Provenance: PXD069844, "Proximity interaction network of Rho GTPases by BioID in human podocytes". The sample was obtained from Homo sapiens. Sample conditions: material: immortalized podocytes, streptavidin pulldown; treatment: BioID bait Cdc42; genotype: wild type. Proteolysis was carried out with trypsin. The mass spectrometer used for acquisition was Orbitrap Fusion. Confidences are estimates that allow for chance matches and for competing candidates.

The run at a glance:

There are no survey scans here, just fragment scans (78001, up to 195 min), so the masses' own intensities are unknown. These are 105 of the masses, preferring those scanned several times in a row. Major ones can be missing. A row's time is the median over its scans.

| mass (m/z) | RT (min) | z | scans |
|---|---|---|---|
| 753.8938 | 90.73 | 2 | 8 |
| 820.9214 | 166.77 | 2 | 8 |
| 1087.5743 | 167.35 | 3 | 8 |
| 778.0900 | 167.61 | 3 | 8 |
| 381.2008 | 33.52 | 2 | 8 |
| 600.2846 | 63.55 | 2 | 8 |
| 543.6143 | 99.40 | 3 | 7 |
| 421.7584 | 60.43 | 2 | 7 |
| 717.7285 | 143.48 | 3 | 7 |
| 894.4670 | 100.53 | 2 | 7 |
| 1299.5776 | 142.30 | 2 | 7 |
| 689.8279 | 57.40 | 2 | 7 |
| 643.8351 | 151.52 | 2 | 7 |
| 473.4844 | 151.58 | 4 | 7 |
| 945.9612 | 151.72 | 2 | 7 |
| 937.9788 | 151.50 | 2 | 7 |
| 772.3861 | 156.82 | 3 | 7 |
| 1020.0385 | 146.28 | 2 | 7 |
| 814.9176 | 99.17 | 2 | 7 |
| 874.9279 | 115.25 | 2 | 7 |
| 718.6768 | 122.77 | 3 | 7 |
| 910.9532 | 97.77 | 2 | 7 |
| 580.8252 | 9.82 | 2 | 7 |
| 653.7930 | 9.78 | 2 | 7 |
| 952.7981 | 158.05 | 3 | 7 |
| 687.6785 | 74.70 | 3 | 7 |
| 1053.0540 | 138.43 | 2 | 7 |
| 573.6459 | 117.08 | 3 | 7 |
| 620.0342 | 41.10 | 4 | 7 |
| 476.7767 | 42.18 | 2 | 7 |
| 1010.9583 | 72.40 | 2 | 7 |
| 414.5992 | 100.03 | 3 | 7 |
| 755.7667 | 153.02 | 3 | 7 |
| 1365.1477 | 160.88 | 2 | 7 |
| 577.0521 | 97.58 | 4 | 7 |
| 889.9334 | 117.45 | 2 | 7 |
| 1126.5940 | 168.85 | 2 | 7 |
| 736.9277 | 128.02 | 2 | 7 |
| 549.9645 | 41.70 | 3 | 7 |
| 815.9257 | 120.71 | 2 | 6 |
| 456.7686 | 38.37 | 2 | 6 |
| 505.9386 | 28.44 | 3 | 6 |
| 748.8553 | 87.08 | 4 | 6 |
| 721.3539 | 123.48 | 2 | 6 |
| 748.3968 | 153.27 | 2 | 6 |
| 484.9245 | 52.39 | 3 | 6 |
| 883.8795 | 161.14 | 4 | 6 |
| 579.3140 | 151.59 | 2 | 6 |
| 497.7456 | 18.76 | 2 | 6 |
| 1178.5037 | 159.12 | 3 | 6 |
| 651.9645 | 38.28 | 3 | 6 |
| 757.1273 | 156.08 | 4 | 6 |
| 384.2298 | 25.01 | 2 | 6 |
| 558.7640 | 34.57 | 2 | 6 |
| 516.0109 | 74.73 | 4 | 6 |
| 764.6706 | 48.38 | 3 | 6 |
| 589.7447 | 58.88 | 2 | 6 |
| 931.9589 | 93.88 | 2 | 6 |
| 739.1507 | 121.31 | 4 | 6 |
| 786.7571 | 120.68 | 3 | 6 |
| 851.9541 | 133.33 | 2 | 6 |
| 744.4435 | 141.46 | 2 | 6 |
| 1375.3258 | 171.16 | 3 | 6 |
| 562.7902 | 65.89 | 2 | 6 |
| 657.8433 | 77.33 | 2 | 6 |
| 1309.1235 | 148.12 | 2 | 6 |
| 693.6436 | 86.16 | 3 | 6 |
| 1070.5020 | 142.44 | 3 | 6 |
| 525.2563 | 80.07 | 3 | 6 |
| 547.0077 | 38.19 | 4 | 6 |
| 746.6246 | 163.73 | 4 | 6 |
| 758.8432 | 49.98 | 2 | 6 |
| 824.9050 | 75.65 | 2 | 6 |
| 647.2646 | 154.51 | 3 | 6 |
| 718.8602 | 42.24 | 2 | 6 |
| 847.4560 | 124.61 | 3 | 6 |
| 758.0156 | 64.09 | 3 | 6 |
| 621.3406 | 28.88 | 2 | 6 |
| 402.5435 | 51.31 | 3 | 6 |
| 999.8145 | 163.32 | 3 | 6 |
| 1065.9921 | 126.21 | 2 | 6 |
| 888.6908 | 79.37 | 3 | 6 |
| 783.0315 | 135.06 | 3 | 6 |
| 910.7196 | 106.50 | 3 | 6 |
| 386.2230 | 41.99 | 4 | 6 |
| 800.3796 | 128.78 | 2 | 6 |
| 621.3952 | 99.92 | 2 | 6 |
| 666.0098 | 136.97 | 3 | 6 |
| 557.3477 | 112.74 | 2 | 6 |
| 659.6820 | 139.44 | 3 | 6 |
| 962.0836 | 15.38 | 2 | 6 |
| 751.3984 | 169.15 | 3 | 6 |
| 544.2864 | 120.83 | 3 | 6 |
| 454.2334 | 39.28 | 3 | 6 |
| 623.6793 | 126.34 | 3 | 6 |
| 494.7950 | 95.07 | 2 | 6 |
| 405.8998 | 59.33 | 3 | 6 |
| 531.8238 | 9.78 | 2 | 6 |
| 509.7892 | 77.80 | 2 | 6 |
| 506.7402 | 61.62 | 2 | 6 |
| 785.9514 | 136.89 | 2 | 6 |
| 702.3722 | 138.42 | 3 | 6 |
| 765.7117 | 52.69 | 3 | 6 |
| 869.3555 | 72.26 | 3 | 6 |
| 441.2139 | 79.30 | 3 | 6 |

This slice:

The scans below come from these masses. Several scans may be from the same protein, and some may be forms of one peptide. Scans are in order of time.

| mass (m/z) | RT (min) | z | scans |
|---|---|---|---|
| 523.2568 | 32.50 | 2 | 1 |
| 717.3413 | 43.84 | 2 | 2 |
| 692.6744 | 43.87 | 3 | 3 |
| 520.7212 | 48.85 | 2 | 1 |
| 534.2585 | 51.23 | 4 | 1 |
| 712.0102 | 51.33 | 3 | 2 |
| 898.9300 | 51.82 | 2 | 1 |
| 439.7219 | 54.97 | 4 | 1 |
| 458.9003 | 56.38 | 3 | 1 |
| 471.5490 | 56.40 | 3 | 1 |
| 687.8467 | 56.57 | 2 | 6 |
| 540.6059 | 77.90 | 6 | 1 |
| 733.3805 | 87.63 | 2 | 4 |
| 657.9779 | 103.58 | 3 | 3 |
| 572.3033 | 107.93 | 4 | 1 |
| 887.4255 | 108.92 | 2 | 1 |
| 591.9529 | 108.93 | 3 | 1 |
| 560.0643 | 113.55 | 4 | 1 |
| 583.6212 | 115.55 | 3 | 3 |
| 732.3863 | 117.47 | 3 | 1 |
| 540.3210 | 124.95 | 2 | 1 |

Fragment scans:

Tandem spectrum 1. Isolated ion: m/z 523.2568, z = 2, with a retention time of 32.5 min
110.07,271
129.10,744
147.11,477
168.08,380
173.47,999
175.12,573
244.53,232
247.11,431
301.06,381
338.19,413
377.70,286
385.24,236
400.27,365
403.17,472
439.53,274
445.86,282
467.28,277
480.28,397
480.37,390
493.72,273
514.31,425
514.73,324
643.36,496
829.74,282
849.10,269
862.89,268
Fragment ions: 147.11: y1, 400.27: y3, 514.31: y4, 643.36: y5, 403.17: b3, 129.10: y1-H2O, 377.70: y6-NH3²⁺, 247.11: a2
Possible peptides:
  [Gln->pyro-Glu]-QYQENPRK - 0.99
Protein: Serine/threonine-protein kinase VRK2 (VRK2, Q86Y07)

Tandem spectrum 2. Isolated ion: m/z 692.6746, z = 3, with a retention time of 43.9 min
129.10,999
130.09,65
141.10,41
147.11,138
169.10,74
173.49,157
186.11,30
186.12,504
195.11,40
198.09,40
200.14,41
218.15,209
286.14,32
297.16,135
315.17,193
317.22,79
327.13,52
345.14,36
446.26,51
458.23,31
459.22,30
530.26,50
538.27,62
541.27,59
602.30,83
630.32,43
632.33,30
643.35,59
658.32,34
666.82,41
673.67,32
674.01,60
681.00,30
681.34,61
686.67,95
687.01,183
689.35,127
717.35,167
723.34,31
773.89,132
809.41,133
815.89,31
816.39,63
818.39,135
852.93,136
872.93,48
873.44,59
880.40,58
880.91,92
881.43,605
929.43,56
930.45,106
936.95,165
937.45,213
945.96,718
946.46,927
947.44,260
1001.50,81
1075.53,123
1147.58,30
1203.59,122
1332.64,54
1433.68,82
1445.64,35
Fragment ions: 147.11: y1, 218.15: y2, 317.22: y3, 446.26: y4, 632.33: y6, 689.35: y7, 818.39: y8, 947.44: y9, 1075.53: y10, 538.27: y10²⁺, 1203.59: y12, 602.30: y12²⁺, 1332.64: y13, 666.82: y13²⁺, 1433.68: y14, 717.35: y14²⁺, 773.89: y15²⁺, 809.41: y16²⁺, 852.93: y17²⁺, 881.43: y18²⁺, 945.96: y19²⁺, 673.67: y20³⁺, 186.12: b2, 315.17: b3, 459.22: b5, 530.26: b6, 643.35: b7, 873.44: b9, 1001.50: b11, 815.89: b17²⁺, 880.40: b18²⁺, 129.10: y1-H2O, 130.09: y1-NH3, 200.14: y2-H2O, 929.43: y9-H2O, 872.93: y18-NH3²⁺, 936.95: y19-H2O²⁺, 937.45: y19-NH3²⁺, 169.10: b2-NH3, 297.16: b3-H2O, 686.67: precursor-H2O³⁺, 687.01: precursor-NH3³⁺, 345.14: int. EGSA, 458.23: int. AKEE, 674.01: y20³⁺ iso1, 880.91: b18²⁺ iso1, 946.46: y19²⁺ iso1
Possible peptides:
  GKEGSALTEGAKEEGGEEVAK - 0.99
Protein: Band 4.1-like protein 3 (EPB41L3, Q9Y2J2)

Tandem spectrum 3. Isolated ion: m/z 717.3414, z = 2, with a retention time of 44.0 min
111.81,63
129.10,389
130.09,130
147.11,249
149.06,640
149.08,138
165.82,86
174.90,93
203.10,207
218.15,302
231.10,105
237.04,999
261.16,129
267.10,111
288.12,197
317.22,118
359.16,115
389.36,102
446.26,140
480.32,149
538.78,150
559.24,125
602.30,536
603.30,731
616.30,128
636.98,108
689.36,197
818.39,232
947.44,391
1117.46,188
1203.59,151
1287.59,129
Relative to scan 2, this peptide measures about 642.33 Da lighter. The peaks in common include scan 2's y2, y3, y4, y7, y8, y9, y12 and y12²⁺. Shifted by that mass, divided by the ion's charge: scan 2's b9 to 231.10 (b2 here), b11 to 359.16 (b4 here), b18²⁺ to 559.24 (b11²⁺ here).
Fragment ions: 147.11: y1, 218.15: y2, 317.22: y3, 446.26: y4, 689.36: y7, 818.39: y8, 947.44: y9, 1203.59: y12, 602.30: y12²⁺, 231.10: b2, 288.12: b3, 359.16: b4, 616.30: b6, 1117.46: b11, 559.24: b11²⁺, 1287.59: b13, 129.10: y1-H2O, 130.09: y1-NH3, 203.10: a2
Possible peptides:
  TEGAKEEGGEEVAK - 0.99
Protein: Band 4.1-like protein 3 (EPB41L3, Q9Y2J2)

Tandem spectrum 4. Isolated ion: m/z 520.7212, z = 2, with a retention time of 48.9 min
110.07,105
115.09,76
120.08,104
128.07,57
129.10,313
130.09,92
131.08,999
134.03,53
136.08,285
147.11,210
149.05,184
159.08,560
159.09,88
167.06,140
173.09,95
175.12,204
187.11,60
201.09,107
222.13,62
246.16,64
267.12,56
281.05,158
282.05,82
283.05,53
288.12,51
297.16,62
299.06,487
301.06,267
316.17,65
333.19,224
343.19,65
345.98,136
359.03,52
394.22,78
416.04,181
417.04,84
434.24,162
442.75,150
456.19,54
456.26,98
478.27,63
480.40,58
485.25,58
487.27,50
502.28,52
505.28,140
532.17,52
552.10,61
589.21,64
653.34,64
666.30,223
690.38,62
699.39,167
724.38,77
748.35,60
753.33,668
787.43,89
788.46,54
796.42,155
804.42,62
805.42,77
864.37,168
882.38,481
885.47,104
Fragment ions: 147.11: y1, 333.19: y2, 434.24: y3, 505.28: y4, 666.30: y5, 753.33: y6, 882.38: y7, 159.08: b2, 288.12: b3, 129.10: y1-H2O, 130.09: y1-NH3, 316.17: y2-NH3, 487.27: y4-H2O, 864.37: y7-H2O, 131.08: a2, 173.09: int. AT, 201.09: int. AE, 159.09: W immonium
Possible peptides:
  SAESC[Carboxymethyl]ATWK - 0.99
Protein: Serine/threonine-protein kinase VRK2 (VRK2, Q86Y07)

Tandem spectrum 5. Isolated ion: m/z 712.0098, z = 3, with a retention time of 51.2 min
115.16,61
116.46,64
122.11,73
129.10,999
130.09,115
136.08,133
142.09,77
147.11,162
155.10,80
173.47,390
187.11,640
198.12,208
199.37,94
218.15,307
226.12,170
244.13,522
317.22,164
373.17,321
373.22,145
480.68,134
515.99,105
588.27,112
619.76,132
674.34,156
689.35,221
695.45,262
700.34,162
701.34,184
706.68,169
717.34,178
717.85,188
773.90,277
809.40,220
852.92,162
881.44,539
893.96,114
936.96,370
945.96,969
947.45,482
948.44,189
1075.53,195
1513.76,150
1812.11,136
Compared with scan 2, this peptide measures about 58.01 Da heavier. Recurring here: scan 2's y9, y10, y14²⁺, y15²⁺, y16²⁺, y17²⁺, y18²⁺ and y19²⁺. Moved by the same mass: that scan's b2 to 244.13, b3 to 373.17, b6 to 588.27, b7 to 701.34.
Fragment ions: 147.11: y1, 218.15: y2, 317.22: y3, 689.35: y7, 947.45: y9, 1075.53: y10, 717.34: y14²⁺, 773.90: y15²⁺, 809.40: y16²⁺, 852.92: y17²⁺, 881.44: y18²⁺, 945.96: y19²⁺, 244.13: b2, 373.17: b3, 588.27: b6, 701.34: b7, 129.10: y1-H2O, 130.09: y1-NH3, 936.96: y19-H2O²⁺, 226.12: b2-H2O
Possible peptides:
  GK[Carboxymethyl]EGSALTEGAKEEGGEEVAK - 0.75
Protein: Band 4.1-like protein 3 (EPB41L3, Q9Y2J2), if the peptide is right

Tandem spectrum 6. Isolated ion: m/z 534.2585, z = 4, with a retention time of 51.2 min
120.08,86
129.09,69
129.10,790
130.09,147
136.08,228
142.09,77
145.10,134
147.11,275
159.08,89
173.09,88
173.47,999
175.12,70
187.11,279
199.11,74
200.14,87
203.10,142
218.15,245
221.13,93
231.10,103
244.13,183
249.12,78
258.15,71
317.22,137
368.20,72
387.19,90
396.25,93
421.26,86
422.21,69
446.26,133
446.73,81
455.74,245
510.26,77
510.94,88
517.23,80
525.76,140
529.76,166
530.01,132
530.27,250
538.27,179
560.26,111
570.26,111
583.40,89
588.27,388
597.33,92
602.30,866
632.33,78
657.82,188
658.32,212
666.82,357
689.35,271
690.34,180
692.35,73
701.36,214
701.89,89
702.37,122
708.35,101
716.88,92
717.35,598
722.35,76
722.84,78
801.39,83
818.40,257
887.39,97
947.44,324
Against scan 2, this peptide measures about 58.00 Da heavier. Recurring here: scan 2's y6, y7, y8, y9, y10²⁺, y12²⁺, y13²⁺ and y14²⁺. Moved by the same mass: that scan's b2 to 244.13, b5 to 517.23, b6 to 588.27, b7 to 701.36.
Fragment ions: 147.11: y1, 218.15: y2, 317.22: y3, 446.26: y4, 632.33: y6, 689.35: y7, 818.40: y8, 947.44: y9, 538.27: y10²⁺, 602.30: y12²⁺, 666.82: y13²⁺, 717.35: y14²⁺, 244.13: b2, 517.23: b5, 588.27: b6, 701.36: b7, 530.27: b11²⁺, 129.10: y1-H2O, 130.09: y1-NH3, 200.14: y2-H2O, 657.82: y13-H2O²⁺, 708.35: y14-H2O²⁺, 570.26: b6-H2O, 529.76: precursor-H2O⁴⁺, 530.01: precursor-NH3⁴⁺, 159.08: int. SA, 203.10: int. TE-CO, 231.10: int. TE, 258.15: int. KE, 658.32: y13-H2O²⁺ iso1
Possible peptides:
  GK[Carboxymethyl]EGSALTEGAKEEGGEEVAK - 0.75
Protein: Band 4.1-like protein 3 (EPB41L3, Q9Y2J2), if the peptide is right

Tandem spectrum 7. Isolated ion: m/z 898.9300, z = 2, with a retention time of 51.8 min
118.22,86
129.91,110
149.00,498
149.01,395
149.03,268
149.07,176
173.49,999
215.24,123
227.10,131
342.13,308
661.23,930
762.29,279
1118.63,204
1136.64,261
Fragment ions: 661.23: y6, 762.29: y7, 1136.64: b10, 1118.63: b10-H2O, 342.13: int. PED
Possible peptides:
  VVVHKETEITPEDGED - 0.60
Protein: Band 4.1-like protein 3 (EPB41L3, Q9Y2J2), if the peptide is right

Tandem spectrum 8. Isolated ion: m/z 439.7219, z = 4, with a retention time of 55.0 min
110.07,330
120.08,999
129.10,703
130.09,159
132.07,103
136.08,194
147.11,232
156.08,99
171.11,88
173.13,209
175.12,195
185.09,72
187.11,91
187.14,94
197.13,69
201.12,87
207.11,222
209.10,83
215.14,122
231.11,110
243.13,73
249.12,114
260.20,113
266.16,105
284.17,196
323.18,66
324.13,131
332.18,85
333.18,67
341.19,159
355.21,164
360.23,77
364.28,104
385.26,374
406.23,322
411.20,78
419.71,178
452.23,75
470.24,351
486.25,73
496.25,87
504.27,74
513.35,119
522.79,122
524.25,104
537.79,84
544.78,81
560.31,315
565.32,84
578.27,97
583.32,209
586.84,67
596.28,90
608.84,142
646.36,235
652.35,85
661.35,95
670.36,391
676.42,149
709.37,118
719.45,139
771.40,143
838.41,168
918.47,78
Fragment ions: 147.11: y1, 284.17: y2, 355.21: y3, 470.24: y4, 583.32: y5, 670.36: y6, 771.40: y7, 918.47: y8, 524.25: y14³⁺, 323.18: b3, 596.28: b6, 709.37: b7, 838.41: b8, 419.71: b8²⁺, 129.10: y1-H2O, 130.09: y1-NH3, 266.16: y2-H2O, 452.23: y4-H2O, 565.32: y5-H2O, 652.35: y6-H2O, 578.27: b6-H2O, 173.13: int. SL-CO, 187.14: int. TI-CO, 197.13: int. TI-H2O, 201.12: int. SL, 209.10: int. AH, 215.14: int. TI, 231.11: int. FT-H2O, 243.13: int. IE, 249.12: int. FT, 324.13: int. DAH, 110.07: H immonium, 120.08: F immonium
Possible peptides:
  KGHN[Deamidated]GTIEFTSLDAHK - 0.95
Protein: Serine/threonine-protein kinase VRK2 (VRK2, Q86Y07)

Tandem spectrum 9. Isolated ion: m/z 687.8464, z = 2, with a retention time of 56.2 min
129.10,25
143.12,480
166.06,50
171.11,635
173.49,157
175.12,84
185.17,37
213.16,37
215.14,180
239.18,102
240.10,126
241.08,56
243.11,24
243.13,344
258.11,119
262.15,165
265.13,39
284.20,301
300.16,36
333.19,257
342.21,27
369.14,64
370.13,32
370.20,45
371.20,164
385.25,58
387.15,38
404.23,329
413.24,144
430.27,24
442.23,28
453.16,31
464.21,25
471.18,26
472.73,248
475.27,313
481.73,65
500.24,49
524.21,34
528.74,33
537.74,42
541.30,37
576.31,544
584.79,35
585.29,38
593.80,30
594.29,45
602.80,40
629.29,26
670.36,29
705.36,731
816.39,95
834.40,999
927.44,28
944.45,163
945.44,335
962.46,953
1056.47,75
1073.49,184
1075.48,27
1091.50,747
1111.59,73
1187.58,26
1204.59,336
Fragment ions: 175.12: y1, 262.15: y2, 333.19: y3, 404.23: y4, 475.27: y5, 576.31: y6, 705.36: y7, 834.40: y8, 962.46: y9, 481.73: y9²⁺, 1091.50: y10, 1204.59: y11, 602.80: y11²⁺, 171.11: b2, 284.20: b3, 413.24: b4, 541.30: b5, 816.39: y8-H2O, 944.45: y9-H2O, 945.44: y9-NH3, 472.73: y9-H2O²⁺, 1073.49: y10-H2O, 537.74: y10-NH3²⁺, 593.80: y11-H2O²⁺, 594.29: y11-NH3²⁺, 143.12: a2, 385.25: a4, 185.17: int. VL-CO, 213.16: int. VL, 215.14: int. LE-CO, 240.10: int. EQ-H2O, 243.13: int. LE, 258.11: int. EQ, 342.21: int. VLE, 369.14: int. EQE-H2O, 371.20: int. LEQ, 387.15: int. EQE, 500.24: int. LEQE
Possible peptides:
  AVLEQEETAAASR - 0.99
Protein: Band 4.1-like protein 3 (EPB41L3, Q9Y2J2)

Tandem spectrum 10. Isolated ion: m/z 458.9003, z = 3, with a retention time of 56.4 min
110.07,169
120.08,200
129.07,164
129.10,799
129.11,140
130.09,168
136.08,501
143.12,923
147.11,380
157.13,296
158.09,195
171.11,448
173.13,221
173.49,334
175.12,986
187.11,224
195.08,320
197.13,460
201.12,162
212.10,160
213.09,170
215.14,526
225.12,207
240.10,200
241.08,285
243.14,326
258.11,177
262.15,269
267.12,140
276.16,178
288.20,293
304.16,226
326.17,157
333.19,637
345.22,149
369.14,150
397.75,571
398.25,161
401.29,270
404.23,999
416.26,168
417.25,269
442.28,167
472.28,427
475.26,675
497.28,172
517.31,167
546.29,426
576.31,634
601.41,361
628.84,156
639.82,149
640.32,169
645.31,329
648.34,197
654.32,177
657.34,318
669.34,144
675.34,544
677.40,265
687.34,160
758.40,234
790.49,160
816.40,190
The same neutral mass as scan 9, at another charge and at about the same time. The peaks in common include that scan's b2, y1, y2, y3, y4, y5 and y6.
Fragment ions: 175.12: y1, 262.15: y2, 333.19: y3, 404.23: y4, 475.26: y5, 576.31: y6, 171.11: b2, 158.09: y1-NH3, 687.34: y7-H2O, 816.40: y8-H2O, 143.12: a2, 129.11: R immonium
Possible peptides:
  AVLEQEETAAASR - 0.99
Protein: Band 4.1-like protein 3 (EPB41L3, Q9Y2J2)

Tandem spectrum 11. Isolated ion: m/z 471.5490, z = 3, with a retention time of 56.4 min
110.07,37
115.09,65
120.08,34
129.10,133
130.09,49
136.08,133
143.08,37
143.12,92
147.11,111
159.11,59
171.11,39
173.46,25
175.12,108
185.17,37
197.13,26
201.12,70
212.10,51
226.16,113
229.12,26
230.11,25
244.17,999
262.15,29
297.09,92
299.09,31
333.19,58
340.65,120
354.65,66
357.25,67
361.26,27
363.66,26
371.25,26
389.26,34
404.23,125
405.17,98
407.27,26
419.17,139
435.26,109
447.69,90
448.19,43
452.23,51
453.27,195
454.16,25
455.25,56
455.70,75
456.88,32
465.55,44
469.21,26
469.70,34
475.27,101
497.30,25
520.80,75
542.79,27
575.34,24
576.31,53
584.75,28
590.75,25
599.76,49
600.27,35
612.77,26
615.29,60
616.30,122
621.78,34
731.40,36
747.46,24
Fragment ions: 175.12: y1, 262.15: y2, 333.19: y3, 404.23: y4, 475.27: y5, 576.31: y6, 621.78: y11²⁺, 171.11: b2, 612.77: y11-H2O²⁺, 143.12: a2, 465.55: precursor-H2O³⁺
Possible peptides:
  AVLEQEETAAASR plus a calcium ion in place of two protons (+37.947 Da), site not determined - 0.40
Protein: Band 4.1-like protein 3 (EPB41L3, Q9Y2J2), if the peptide is right

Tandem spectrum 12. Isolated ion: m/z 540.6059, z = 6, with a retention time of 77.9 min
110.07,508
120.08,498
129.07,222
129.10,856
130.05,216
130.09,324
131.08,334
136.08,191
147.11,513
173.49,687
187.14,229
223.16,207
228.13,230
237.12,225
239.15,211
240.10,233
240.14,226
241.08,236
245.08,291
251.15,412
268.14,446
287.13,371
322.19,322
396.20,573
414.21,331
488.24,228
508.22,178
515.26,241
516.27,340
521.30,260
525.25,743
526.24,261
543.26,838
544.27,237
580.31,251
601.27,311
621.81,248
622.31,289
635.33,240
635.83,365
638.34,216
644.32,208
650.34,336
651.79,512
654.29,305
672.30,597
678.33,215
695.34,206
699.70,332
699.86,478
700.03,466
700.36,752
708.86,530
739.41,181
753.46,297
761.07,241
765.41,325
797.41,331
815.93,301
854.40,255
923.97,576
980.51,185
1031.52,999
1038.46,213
Fragment ions: 147.11: y1, 521.30: y5, 650.34: y6, 797.41: y7, 1031.52: y9, 516.27: y9²⁺, 580.31: y10²⁺, 708.86: y12²⁺, 765.41: y13²⁺, 815.93: y14²⁺, 923.97: y16²⁺, 980.51: y17²⁺, 699.70: y18³⁺, 761.07: y20³⁺, 414.21: b3, 543.26: b4, 672.30: b5, 129.10: y1-H2O, 130.09: y1-NH3, 635.33: y11-H2O²⁺, 635.83: y11-NH3²⁺, 699.86: y12-H2O²⁺, 268.14: b2-H2O, 396.20: b3-H2O, 525.25: b4-H2O, 654.29: b5-H2O, 515.26: a4, 223.16: int. IH-CO, 251.15: int. IH, 322.19: int. AIH, 110.07: H immonium, 120.08: F immonium, 700.03: y18³⁺ iso1, 700.36: y18³⁺ iso2
Possible peptides:
  ERQEEQSAAIHISETLEQKPHFESSTVK - 0.99
Protein: Band 4.1-like protein 3 (EPB41L3, Q9Y2J2)

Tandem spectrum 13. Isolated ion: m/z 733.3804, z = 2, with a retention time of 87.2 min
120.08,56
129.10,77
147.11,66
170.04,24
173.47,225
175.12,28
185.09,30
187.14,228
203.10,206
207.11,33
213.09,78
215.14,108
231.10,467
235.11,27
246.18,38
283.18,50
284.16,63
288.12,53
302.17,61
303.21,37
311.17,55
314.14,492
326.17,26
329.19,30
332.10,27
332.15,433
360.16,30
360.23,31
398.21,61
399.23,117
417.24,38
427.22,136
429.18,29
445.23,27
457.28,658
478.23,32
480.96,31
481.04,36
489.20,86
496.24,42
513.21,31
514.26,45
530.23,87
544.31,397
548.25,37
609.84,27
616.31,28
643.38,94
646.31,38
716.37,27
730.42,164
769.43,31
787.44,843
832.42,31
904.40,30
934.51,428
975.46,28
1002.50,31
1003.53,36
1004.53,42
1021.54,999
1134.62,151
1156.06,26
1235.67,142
Fragment ions: 147.11: y1, 246.18: y2, 303.21: y3, 360.23: y4, 457.28: y5, 544.31: y6, 643.38: y7, 730.42: y8, 787.44: y9, 934.51: y10, 1021.54: y11, 1134.62: y12, 1235.67: y13, 231.10: b2, 332.15: b3, 445.23: b4, 129.10: y1-H2O, 769.43: y9-H2O, 1003.53: y11-H2O, 213.09: b2-H2O, 314.14: b3-H2O, 427.22: b4-H2O, 514.26: b5-H2O, 203.10: a2, 417.24: a4, 185.09: int. SP, 187.14: int. TI-CO, 207.11: int. SF-CO, 215.14: int. TI, 235.11: int. SF, 284.16: int. VSP, 302.17: int. TIS, 311.17: int. PGGV, 120.08: F immonium, 1004.53: y11-H2O iso1
Possible peptides:
  TETISFGSVSPGGVK - 0.99
Protein: Band 4.1-like protein 3 (EPB41L3, Q9Y2J2)

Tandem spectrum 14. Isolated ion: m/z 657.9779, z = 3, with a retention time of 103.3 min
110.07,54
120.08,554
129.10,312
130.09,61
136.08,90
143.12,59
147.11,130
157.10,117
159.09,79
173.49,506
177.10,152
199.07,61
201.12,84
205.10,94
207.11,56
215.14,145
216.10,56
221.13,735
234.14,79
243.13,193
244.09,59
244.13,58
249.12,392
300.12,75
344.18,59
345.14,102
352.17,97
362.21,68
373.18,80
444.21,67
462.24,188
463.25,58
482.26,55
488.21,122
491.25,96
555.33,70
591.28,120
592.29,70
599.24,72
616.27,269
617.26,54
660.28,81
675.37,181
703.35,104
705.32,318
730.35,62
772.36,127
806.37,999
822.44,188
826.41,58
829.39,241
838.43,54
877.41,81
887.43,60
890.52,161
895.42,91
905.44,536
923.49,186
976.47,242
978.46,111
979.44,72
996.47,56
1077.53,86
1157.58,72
Fragment ions: 147.11: y1, 462.24: y3, 591.28: y4, 705.32: y5, 806.37: y6, 905.44: y7, 976.47: y8, 1077.53: y9, 249.12: b2, 362.21: b3, 491.25: b4, 592.29: b5, 895.42: b8, 996.47: b9, 129.10: y1-H2O, 130.09: y1-NH3, 887.43: y7-H2O, 444.21: y7-H2O²⁺, 877.41: b8-H2O, 978.46: b9-H2O, 221.13: a2, 201.12: int. VT, 215.14: int. LE-CO, 216.10: int. TN, 243.13: int. LE, 244.09: int. NE, 345.14: int. TNE, 120.08: F immonium, 159.09: W immonium
Possible peptides:
  TFLETSTDTAVTNEWEK - 0.99
Protein: Band 4.1-like protein 3 (EPB41L3, Q9Y2J2)
Likely interfering peptide: GVSFTFGADVVSK (2+), giving 157.10: b2, 234.14: y2, 244.13: b3, 675.37: y7, 822.44: y8, 923.49: y9, 1157.58: y11

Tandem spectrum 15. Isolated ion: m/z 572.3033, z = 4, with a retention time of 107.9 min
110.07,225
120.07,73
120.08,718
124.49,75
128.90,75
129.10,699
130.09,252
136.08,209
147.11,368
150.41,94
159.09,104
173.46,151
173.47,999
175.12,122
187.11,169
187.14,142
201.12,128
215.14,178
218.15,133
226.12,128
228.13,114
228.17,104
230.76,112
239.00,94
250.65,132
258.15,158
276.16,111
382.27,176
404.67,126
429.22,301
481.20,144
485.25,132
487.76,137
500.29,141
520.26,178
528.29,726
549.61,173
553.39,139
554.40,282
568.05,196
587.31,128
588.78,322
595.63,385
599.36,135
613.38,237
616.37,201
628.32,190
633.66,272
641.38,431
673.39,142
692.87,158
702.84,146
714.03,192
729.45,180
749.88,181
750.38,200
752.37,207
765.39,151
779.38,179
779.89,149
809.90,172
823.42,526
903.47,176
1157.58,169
Fragment ions: 147.11: y1, 276.16: y2, 616.37: y5, 729.45: y6, 628.32: y10²⁺, 749.88: y12²⁺, 823.42: y13²⁺, 429.22: b4, 528.29: b5, 641.38: b6, 903.47: b8, 779.38: b13²⁺, 595.63: b15³⁺, 714.03: b18³⁺, 129.10: y1-H2O, 130.09: y1-NH3, 258.15: y2-H2O, 613.38: a6, 568.05: precursor-NH3⁴⁺, 228.13: int. QV, 110.07: H immonium, 120.08: F immonium, 750.38: y12²⁺ iso1
Possible peptides:
  SRGQVLFDKVC[Carboxymethyl]EHLNLLEK - 0.99
Protein: Band 4.1-like protein 3 (EPB41L3, Q9Y2J2)

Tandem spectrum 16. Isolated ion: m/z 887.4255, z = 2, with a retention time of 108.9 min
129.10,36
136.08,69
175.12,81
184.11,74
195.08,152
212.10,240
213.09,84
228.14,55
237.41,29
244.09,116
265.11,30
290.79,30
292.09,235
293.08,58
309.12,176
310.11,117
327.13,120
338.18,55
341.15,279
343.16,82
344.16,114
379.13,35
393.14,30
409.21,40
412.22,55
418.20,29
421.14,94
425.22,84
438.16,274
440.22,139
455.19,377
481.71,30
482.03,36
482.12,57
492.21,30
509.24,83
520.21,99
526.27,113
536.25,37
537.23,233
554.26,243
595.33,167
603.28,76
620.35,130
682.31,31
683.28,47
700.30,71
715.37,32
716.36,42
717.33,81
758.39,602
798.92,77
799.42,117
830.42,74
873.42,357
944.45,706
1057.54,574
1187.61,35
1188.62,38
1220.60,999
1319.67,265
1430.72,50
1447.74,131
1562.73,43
Fragment ions: 175.12: y1, 338.18: y2, 425.22: y3, 595.33: y5, 758.39: y6, 873.42: y7, 944.45: y8, 1057.54: y9, 1220.60: y10, 1319.67: y11, 1447.74: y12, 212.10: b2, 327.13: b3, 455.19: b4, 554.26: b5, 717.33: b6, 830.42: b7, 1430.72: y12-NH3, 715.37: y12-H2O²⁺, 195.08: b2-NH3, 309.12: b3-H2O, 310.11: b3-NH3, 438.16: b4-NH3, 536.25: b5-H2O, 537.23: b5-NH3, 700.30: b6-NH3, 184.11: a2, 526.27: a5, 213.09: int. PD, 228.14: int. QV, 244.09: int. DQ, 341.15: int. PDQ, 343.16: int. DQV, 440.22: int. PDQV, 603.28: int. PDQVY, 716.36: int. PDQVYL, 136.08: Y immonium
Possible peptides:
  NPDQVYLADYGLSYR - 0.99
Protein: Serine/threonine-protein kinase VRK2 (VRK2, Q86Y07)

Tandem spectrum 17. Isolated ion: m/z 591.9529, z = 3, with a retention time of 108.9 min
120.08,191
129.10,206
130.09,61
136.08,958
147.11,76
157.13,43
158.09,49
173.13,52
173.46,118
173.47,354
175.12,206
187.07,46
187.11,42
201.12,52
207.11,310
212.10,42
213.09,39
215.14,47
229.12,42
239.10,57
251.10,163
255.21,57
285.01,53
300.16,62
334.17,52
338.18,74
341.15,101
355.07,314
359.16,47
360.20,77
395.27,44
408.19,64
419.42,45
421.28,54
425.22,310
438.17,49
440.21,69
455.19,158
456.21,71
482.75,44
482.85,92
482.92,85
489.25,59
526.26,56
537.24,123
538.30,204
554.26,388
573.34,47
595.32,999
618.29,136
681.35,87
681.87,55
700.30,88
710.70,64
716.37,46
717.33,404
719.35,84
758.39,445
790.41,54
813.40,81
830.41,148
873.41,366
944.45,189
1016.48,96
The same neutral mass as scan 16, at another charge and at about the same time. Shared peaks include scan 16's b7, y1, y2, y3, y5, y6, y7 and y8.
Fragment ions: 175.12: y1, 338.18: y2, 425.22: y3, 538.30: y4, 595.32: y5, 758.39: y6, 873.41: y7, 944.45: y8, 212.10: b2, 455.19: b4, 554.26: b5, 717.33: b6, 830.41: b7, 1016.48: b9, 158.09: y1-NH3, 408.19: y3-NH3, 438.17: b4-NH3, 537.24: b5-NH3, 700.30: b6-NH3, 173.13: int. LS-CO, 187.07: int. AD, 201.12: int. LS, 213.09: int. PD, 251.10: int. SY, 300.16: int. LAD, 341.15: int. PDQ, 716.37: int. PDQVYL, 136.08: Y immonium
Possible peptides:
  NPDQVYLADYGLSYR - 0.99
Protein: Serine/threonine-protein kinase VRK2 (VRK2, Q86Y07)

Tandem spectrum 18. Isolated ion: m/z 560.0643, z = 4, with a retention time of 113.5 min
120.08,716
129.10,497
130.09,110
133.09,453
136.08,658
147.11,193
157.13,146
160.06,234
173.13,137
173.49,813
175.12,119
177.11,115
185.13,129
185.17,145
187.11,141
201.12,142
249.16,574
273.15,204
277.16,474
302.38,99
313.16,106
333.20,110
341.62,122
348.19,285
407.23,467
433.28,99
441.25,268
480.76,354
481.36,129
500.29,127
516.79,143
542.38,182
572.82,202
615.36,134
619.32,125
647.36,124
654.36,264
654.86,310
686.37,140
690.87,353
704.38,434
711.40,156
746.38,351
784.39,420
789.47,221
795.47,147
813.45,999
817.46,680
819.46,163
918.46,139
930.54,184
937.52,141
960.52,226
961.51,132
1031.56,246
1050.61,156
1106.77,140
Fragment ions: 147.11: y1, 187.11: y3²⁺, 615.36: y5, 813.45: y7, 407.23: y7²⁺, 960.52: y8, 480.76: y8²⁺, 1031.56: y9, 572.82: y10²⁺, 654.36: y11²⁺, 500.29: b6, 647.36: b7, 704.38: b8, 817.46: b9, 930.54: b10, 129.10: y1-H2O, 130.09: y1-NH3, 961.51: y18-NH3²⁺, 686.37: b8-H2O, 157.13: int. LA-CO, 185.13: int. LA, 249.16: int. IY-CO, 277.16: int. IY, 348.19: int. YLA, 441.25: int. PTNK, 120.08: F immonium, 136.08: Y immonium, 654.86: y11²⁺ iso1
Possible peptides:
  KIGSGGFGLIYLAFPTNKPEK - 0.99
Protein: Serine/threonine-protein kinase VRK2 (VRK2, Q86Y07)

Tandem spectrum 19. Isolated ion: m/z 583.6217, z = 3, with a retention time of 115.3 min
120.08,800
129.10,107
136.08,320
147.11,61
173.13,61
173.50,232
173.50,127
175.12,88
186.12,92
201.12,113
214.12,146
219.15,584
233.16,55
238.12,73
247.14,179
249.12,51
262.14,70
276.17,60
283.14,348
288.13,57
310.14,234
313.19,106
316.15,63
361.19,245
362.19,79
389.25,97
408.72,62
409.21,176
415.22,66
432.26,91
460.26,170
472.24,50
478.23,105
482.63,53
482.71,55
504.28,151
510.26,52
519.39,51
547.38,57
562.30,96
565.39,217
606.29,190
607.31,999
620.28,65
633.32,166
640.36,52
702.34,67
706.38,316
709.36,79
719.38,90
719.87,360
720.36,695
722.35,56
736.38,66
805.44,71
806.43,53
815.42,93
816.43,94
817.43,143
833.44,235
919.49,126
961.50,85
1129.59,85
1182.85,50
Fragment ions: 175.12: y1, 276.17: y2, 389.25: y3, 504.28: y4, 633.32: y5, 720.36: y6, 833.44: y7, 961.50: y8, 1129.59: y10, 719.87: y13²⁺, 620.28: b5, 186.12: y3-H2O²⁺, 702.34: y6-H2O, 815.42: y7-H2O, 472.24: y8-H2O²⁺, 283.14: a2, 310.14: int. PPD, 313.19: int. AQL, 478.23: int. PPDPA, 606.29: int. PPDPAQ, 120.08: F immonium, 136.08: Y immonium, 816.43: y7-H2O iso1
Possible peptides:
  FYPPDPAQLSEDITR - 0.99
Protein: Band 4.1-like protein 3 (EPB41L3, Q9Y2J2)

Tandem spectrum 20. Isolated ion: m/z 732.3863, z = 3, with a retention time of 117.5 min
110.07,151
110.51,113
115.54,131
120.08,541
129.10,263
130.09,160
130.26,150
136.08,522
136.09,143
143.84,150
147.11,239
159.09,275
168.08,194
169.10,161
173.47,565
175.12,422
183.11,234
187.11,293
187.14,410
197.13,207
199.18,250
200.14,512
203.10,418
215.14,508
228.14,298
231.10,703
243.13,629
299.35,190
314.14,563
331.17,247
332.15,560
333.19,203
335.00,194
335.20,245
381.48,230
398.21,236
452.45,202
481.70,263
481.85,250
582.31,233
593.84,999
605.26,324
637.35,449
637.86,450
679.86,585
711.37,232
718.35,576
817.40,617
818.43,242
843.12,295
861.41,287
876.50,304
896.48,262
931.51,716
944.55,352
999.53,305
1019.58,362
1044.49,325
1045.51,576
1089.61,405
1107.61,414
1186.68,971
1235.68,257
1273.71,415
Fragment ions: 147.11: y1, 876.50: y7, 1089.61: y10, 1186.68: y11, 593.84: y11²⁺, 1273.71: y12, 637.35: y12²⁺, 231.10: b2, 332.15: b3, 129.10: y1-H2O, 130.09: y1-NH3, 159.09: y3-H2O²⁺, 314.14: b3-H2O, 718.35: b7-H2O, 203.10: a2, 120.08: F immonium
Possible peptides:
  TETISFGSVSPGGVK[Carboxymethyl]LEISTK - 0.35
Protein: Band 4.1-like protein 3 (EPB41L3, Q9Y2J2), if the peptide is right

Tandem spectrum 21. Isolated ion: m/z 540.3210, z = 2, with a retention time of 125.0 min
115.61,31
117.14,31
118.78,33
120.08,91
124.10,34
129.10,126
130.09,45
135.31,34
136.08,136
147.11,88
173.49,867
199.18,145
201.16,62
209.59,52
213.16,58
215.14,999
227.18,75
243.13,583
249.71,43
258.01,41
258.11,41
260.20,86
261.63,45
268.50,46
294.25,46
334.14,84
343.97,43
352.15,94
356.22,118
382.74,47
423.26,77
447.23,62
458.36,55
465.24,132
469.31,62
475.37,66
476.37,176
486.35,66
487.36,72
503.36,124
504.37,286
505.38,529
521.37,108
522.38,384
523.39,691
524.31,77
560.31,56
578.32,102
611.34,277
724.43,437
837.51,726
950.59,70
Fragment ions: 147.11: y1, 611.34: y5, 724.43: y6, 837.51: y7, 950.59: y8, 243.13: b2, 356.22: b3, 469.31: b4, 129.10: y1-H2O, 130.09: y1-NH3, 215.14: a2, 465.24: int. YLTS, 136.08: Y immonium
Possible peptides:
  Q[Deamidated]LLLYLTSK - 0.98
Protein: E3 ubiquitin-protein ligase TRIP12 (TRIP12, Q14669)

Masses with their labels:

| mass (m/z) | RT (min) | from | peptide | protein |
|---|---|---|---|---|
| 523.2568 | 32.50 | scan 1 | [Gln->pyro-Glu]-QYQENPRK | VRK2 |
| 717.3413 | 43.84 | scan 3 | TEGAKEEGGEEVAK | EPB41L3 |
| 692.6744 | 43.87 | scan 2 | GKEGSALTEGAKEEGGEEVAK | EPB41L3 |
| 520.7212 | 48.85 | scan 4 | SAESC[Carboxymethyl]ATWK | VRK2 |
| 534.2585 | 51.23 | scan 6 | GK[Carboxymethyl]EGSALTEGAKEEGGEEVAK (uncertain) | EPB41L3, if the peptide is right |
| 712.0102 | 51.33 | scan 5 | GK[Carboxymethyl]EGSALTEGAKEEGGEEVAK (uncertain) | EPB41L3, if the peptide is right |
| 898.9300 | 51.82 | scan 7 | VVVHKETEITPEDGED (uncertain) | EPB41L3, if the peptide is right |
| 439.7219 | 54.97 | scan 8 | KGHN[Deamidated]GTIEFTSLDAHK | VRK2 |
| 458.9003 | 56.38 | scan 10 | AVLEQEETAAASR | EPB41L3 |
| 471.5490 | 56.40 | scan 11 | AVLEQEETAAASR with a calcium ion in place of two protons (+37.947 Da) (unlocalised) (only a guess) | EPB41L3, if the peptide is right |
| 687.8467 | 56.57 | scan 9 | AVLEQEETAAASR | EPB41L3 |
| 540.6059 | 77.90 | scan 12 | ERQEEQSAAIHISETLEQKPHFESSTVK | EPB41L3 |
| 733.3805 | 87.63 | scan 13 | TETISFGSVSPGGVK | EPB41L3 |
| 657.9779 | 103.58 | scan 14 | TFLETSTDTAVTNEWEK | EPB41L3 |
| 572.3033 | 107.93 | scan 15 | SRGQVLFDKVC[Carboxymethyl]EHLNLLEK | EPB41L3 |
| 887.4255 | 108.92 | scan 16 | NPDQVYLADYGLSYR | VRK2 |
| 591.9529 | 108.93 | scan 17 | NPDQVYLADYGLSYR | VRK2 |
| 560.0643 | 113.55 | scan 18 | KIGSGGFGLIYLAFPTNKPEK | VRK2 |
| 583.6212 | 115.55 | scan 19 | FYPPDPAQLSEDITR | EPB41L3 |
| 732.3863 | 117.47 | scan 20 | TETISFGSVSPGGVK[Carboxymethyl]LEISTK (only a guess) | EPB41L3, if the peptide is right |
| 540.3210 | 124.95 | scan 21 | Q[Deamidated]LLLYLTSK | TRIP12 |

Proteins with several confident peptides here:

- Scans 1, 4, 8, 16, 17 and 18: 5 peptides of Serine/threonine-protein kinase VRK2 (VRK2, Q86Y07). These scans cover residues 34-54, 178-192, 201-223 and 369-377 of its 508 residues.
- Scans 2, 3, 9, 10, 12, 13, 14, 15 and 19: 8 peptides of Band 4.1-like protein 3 (EPB41L3, Q9Y2J2). These scans cover residues 130-148, 188-202, 741-757 and 891-967 of its 1087 residues. Scans 5, 6, 7, 11 and 20 may belong here too.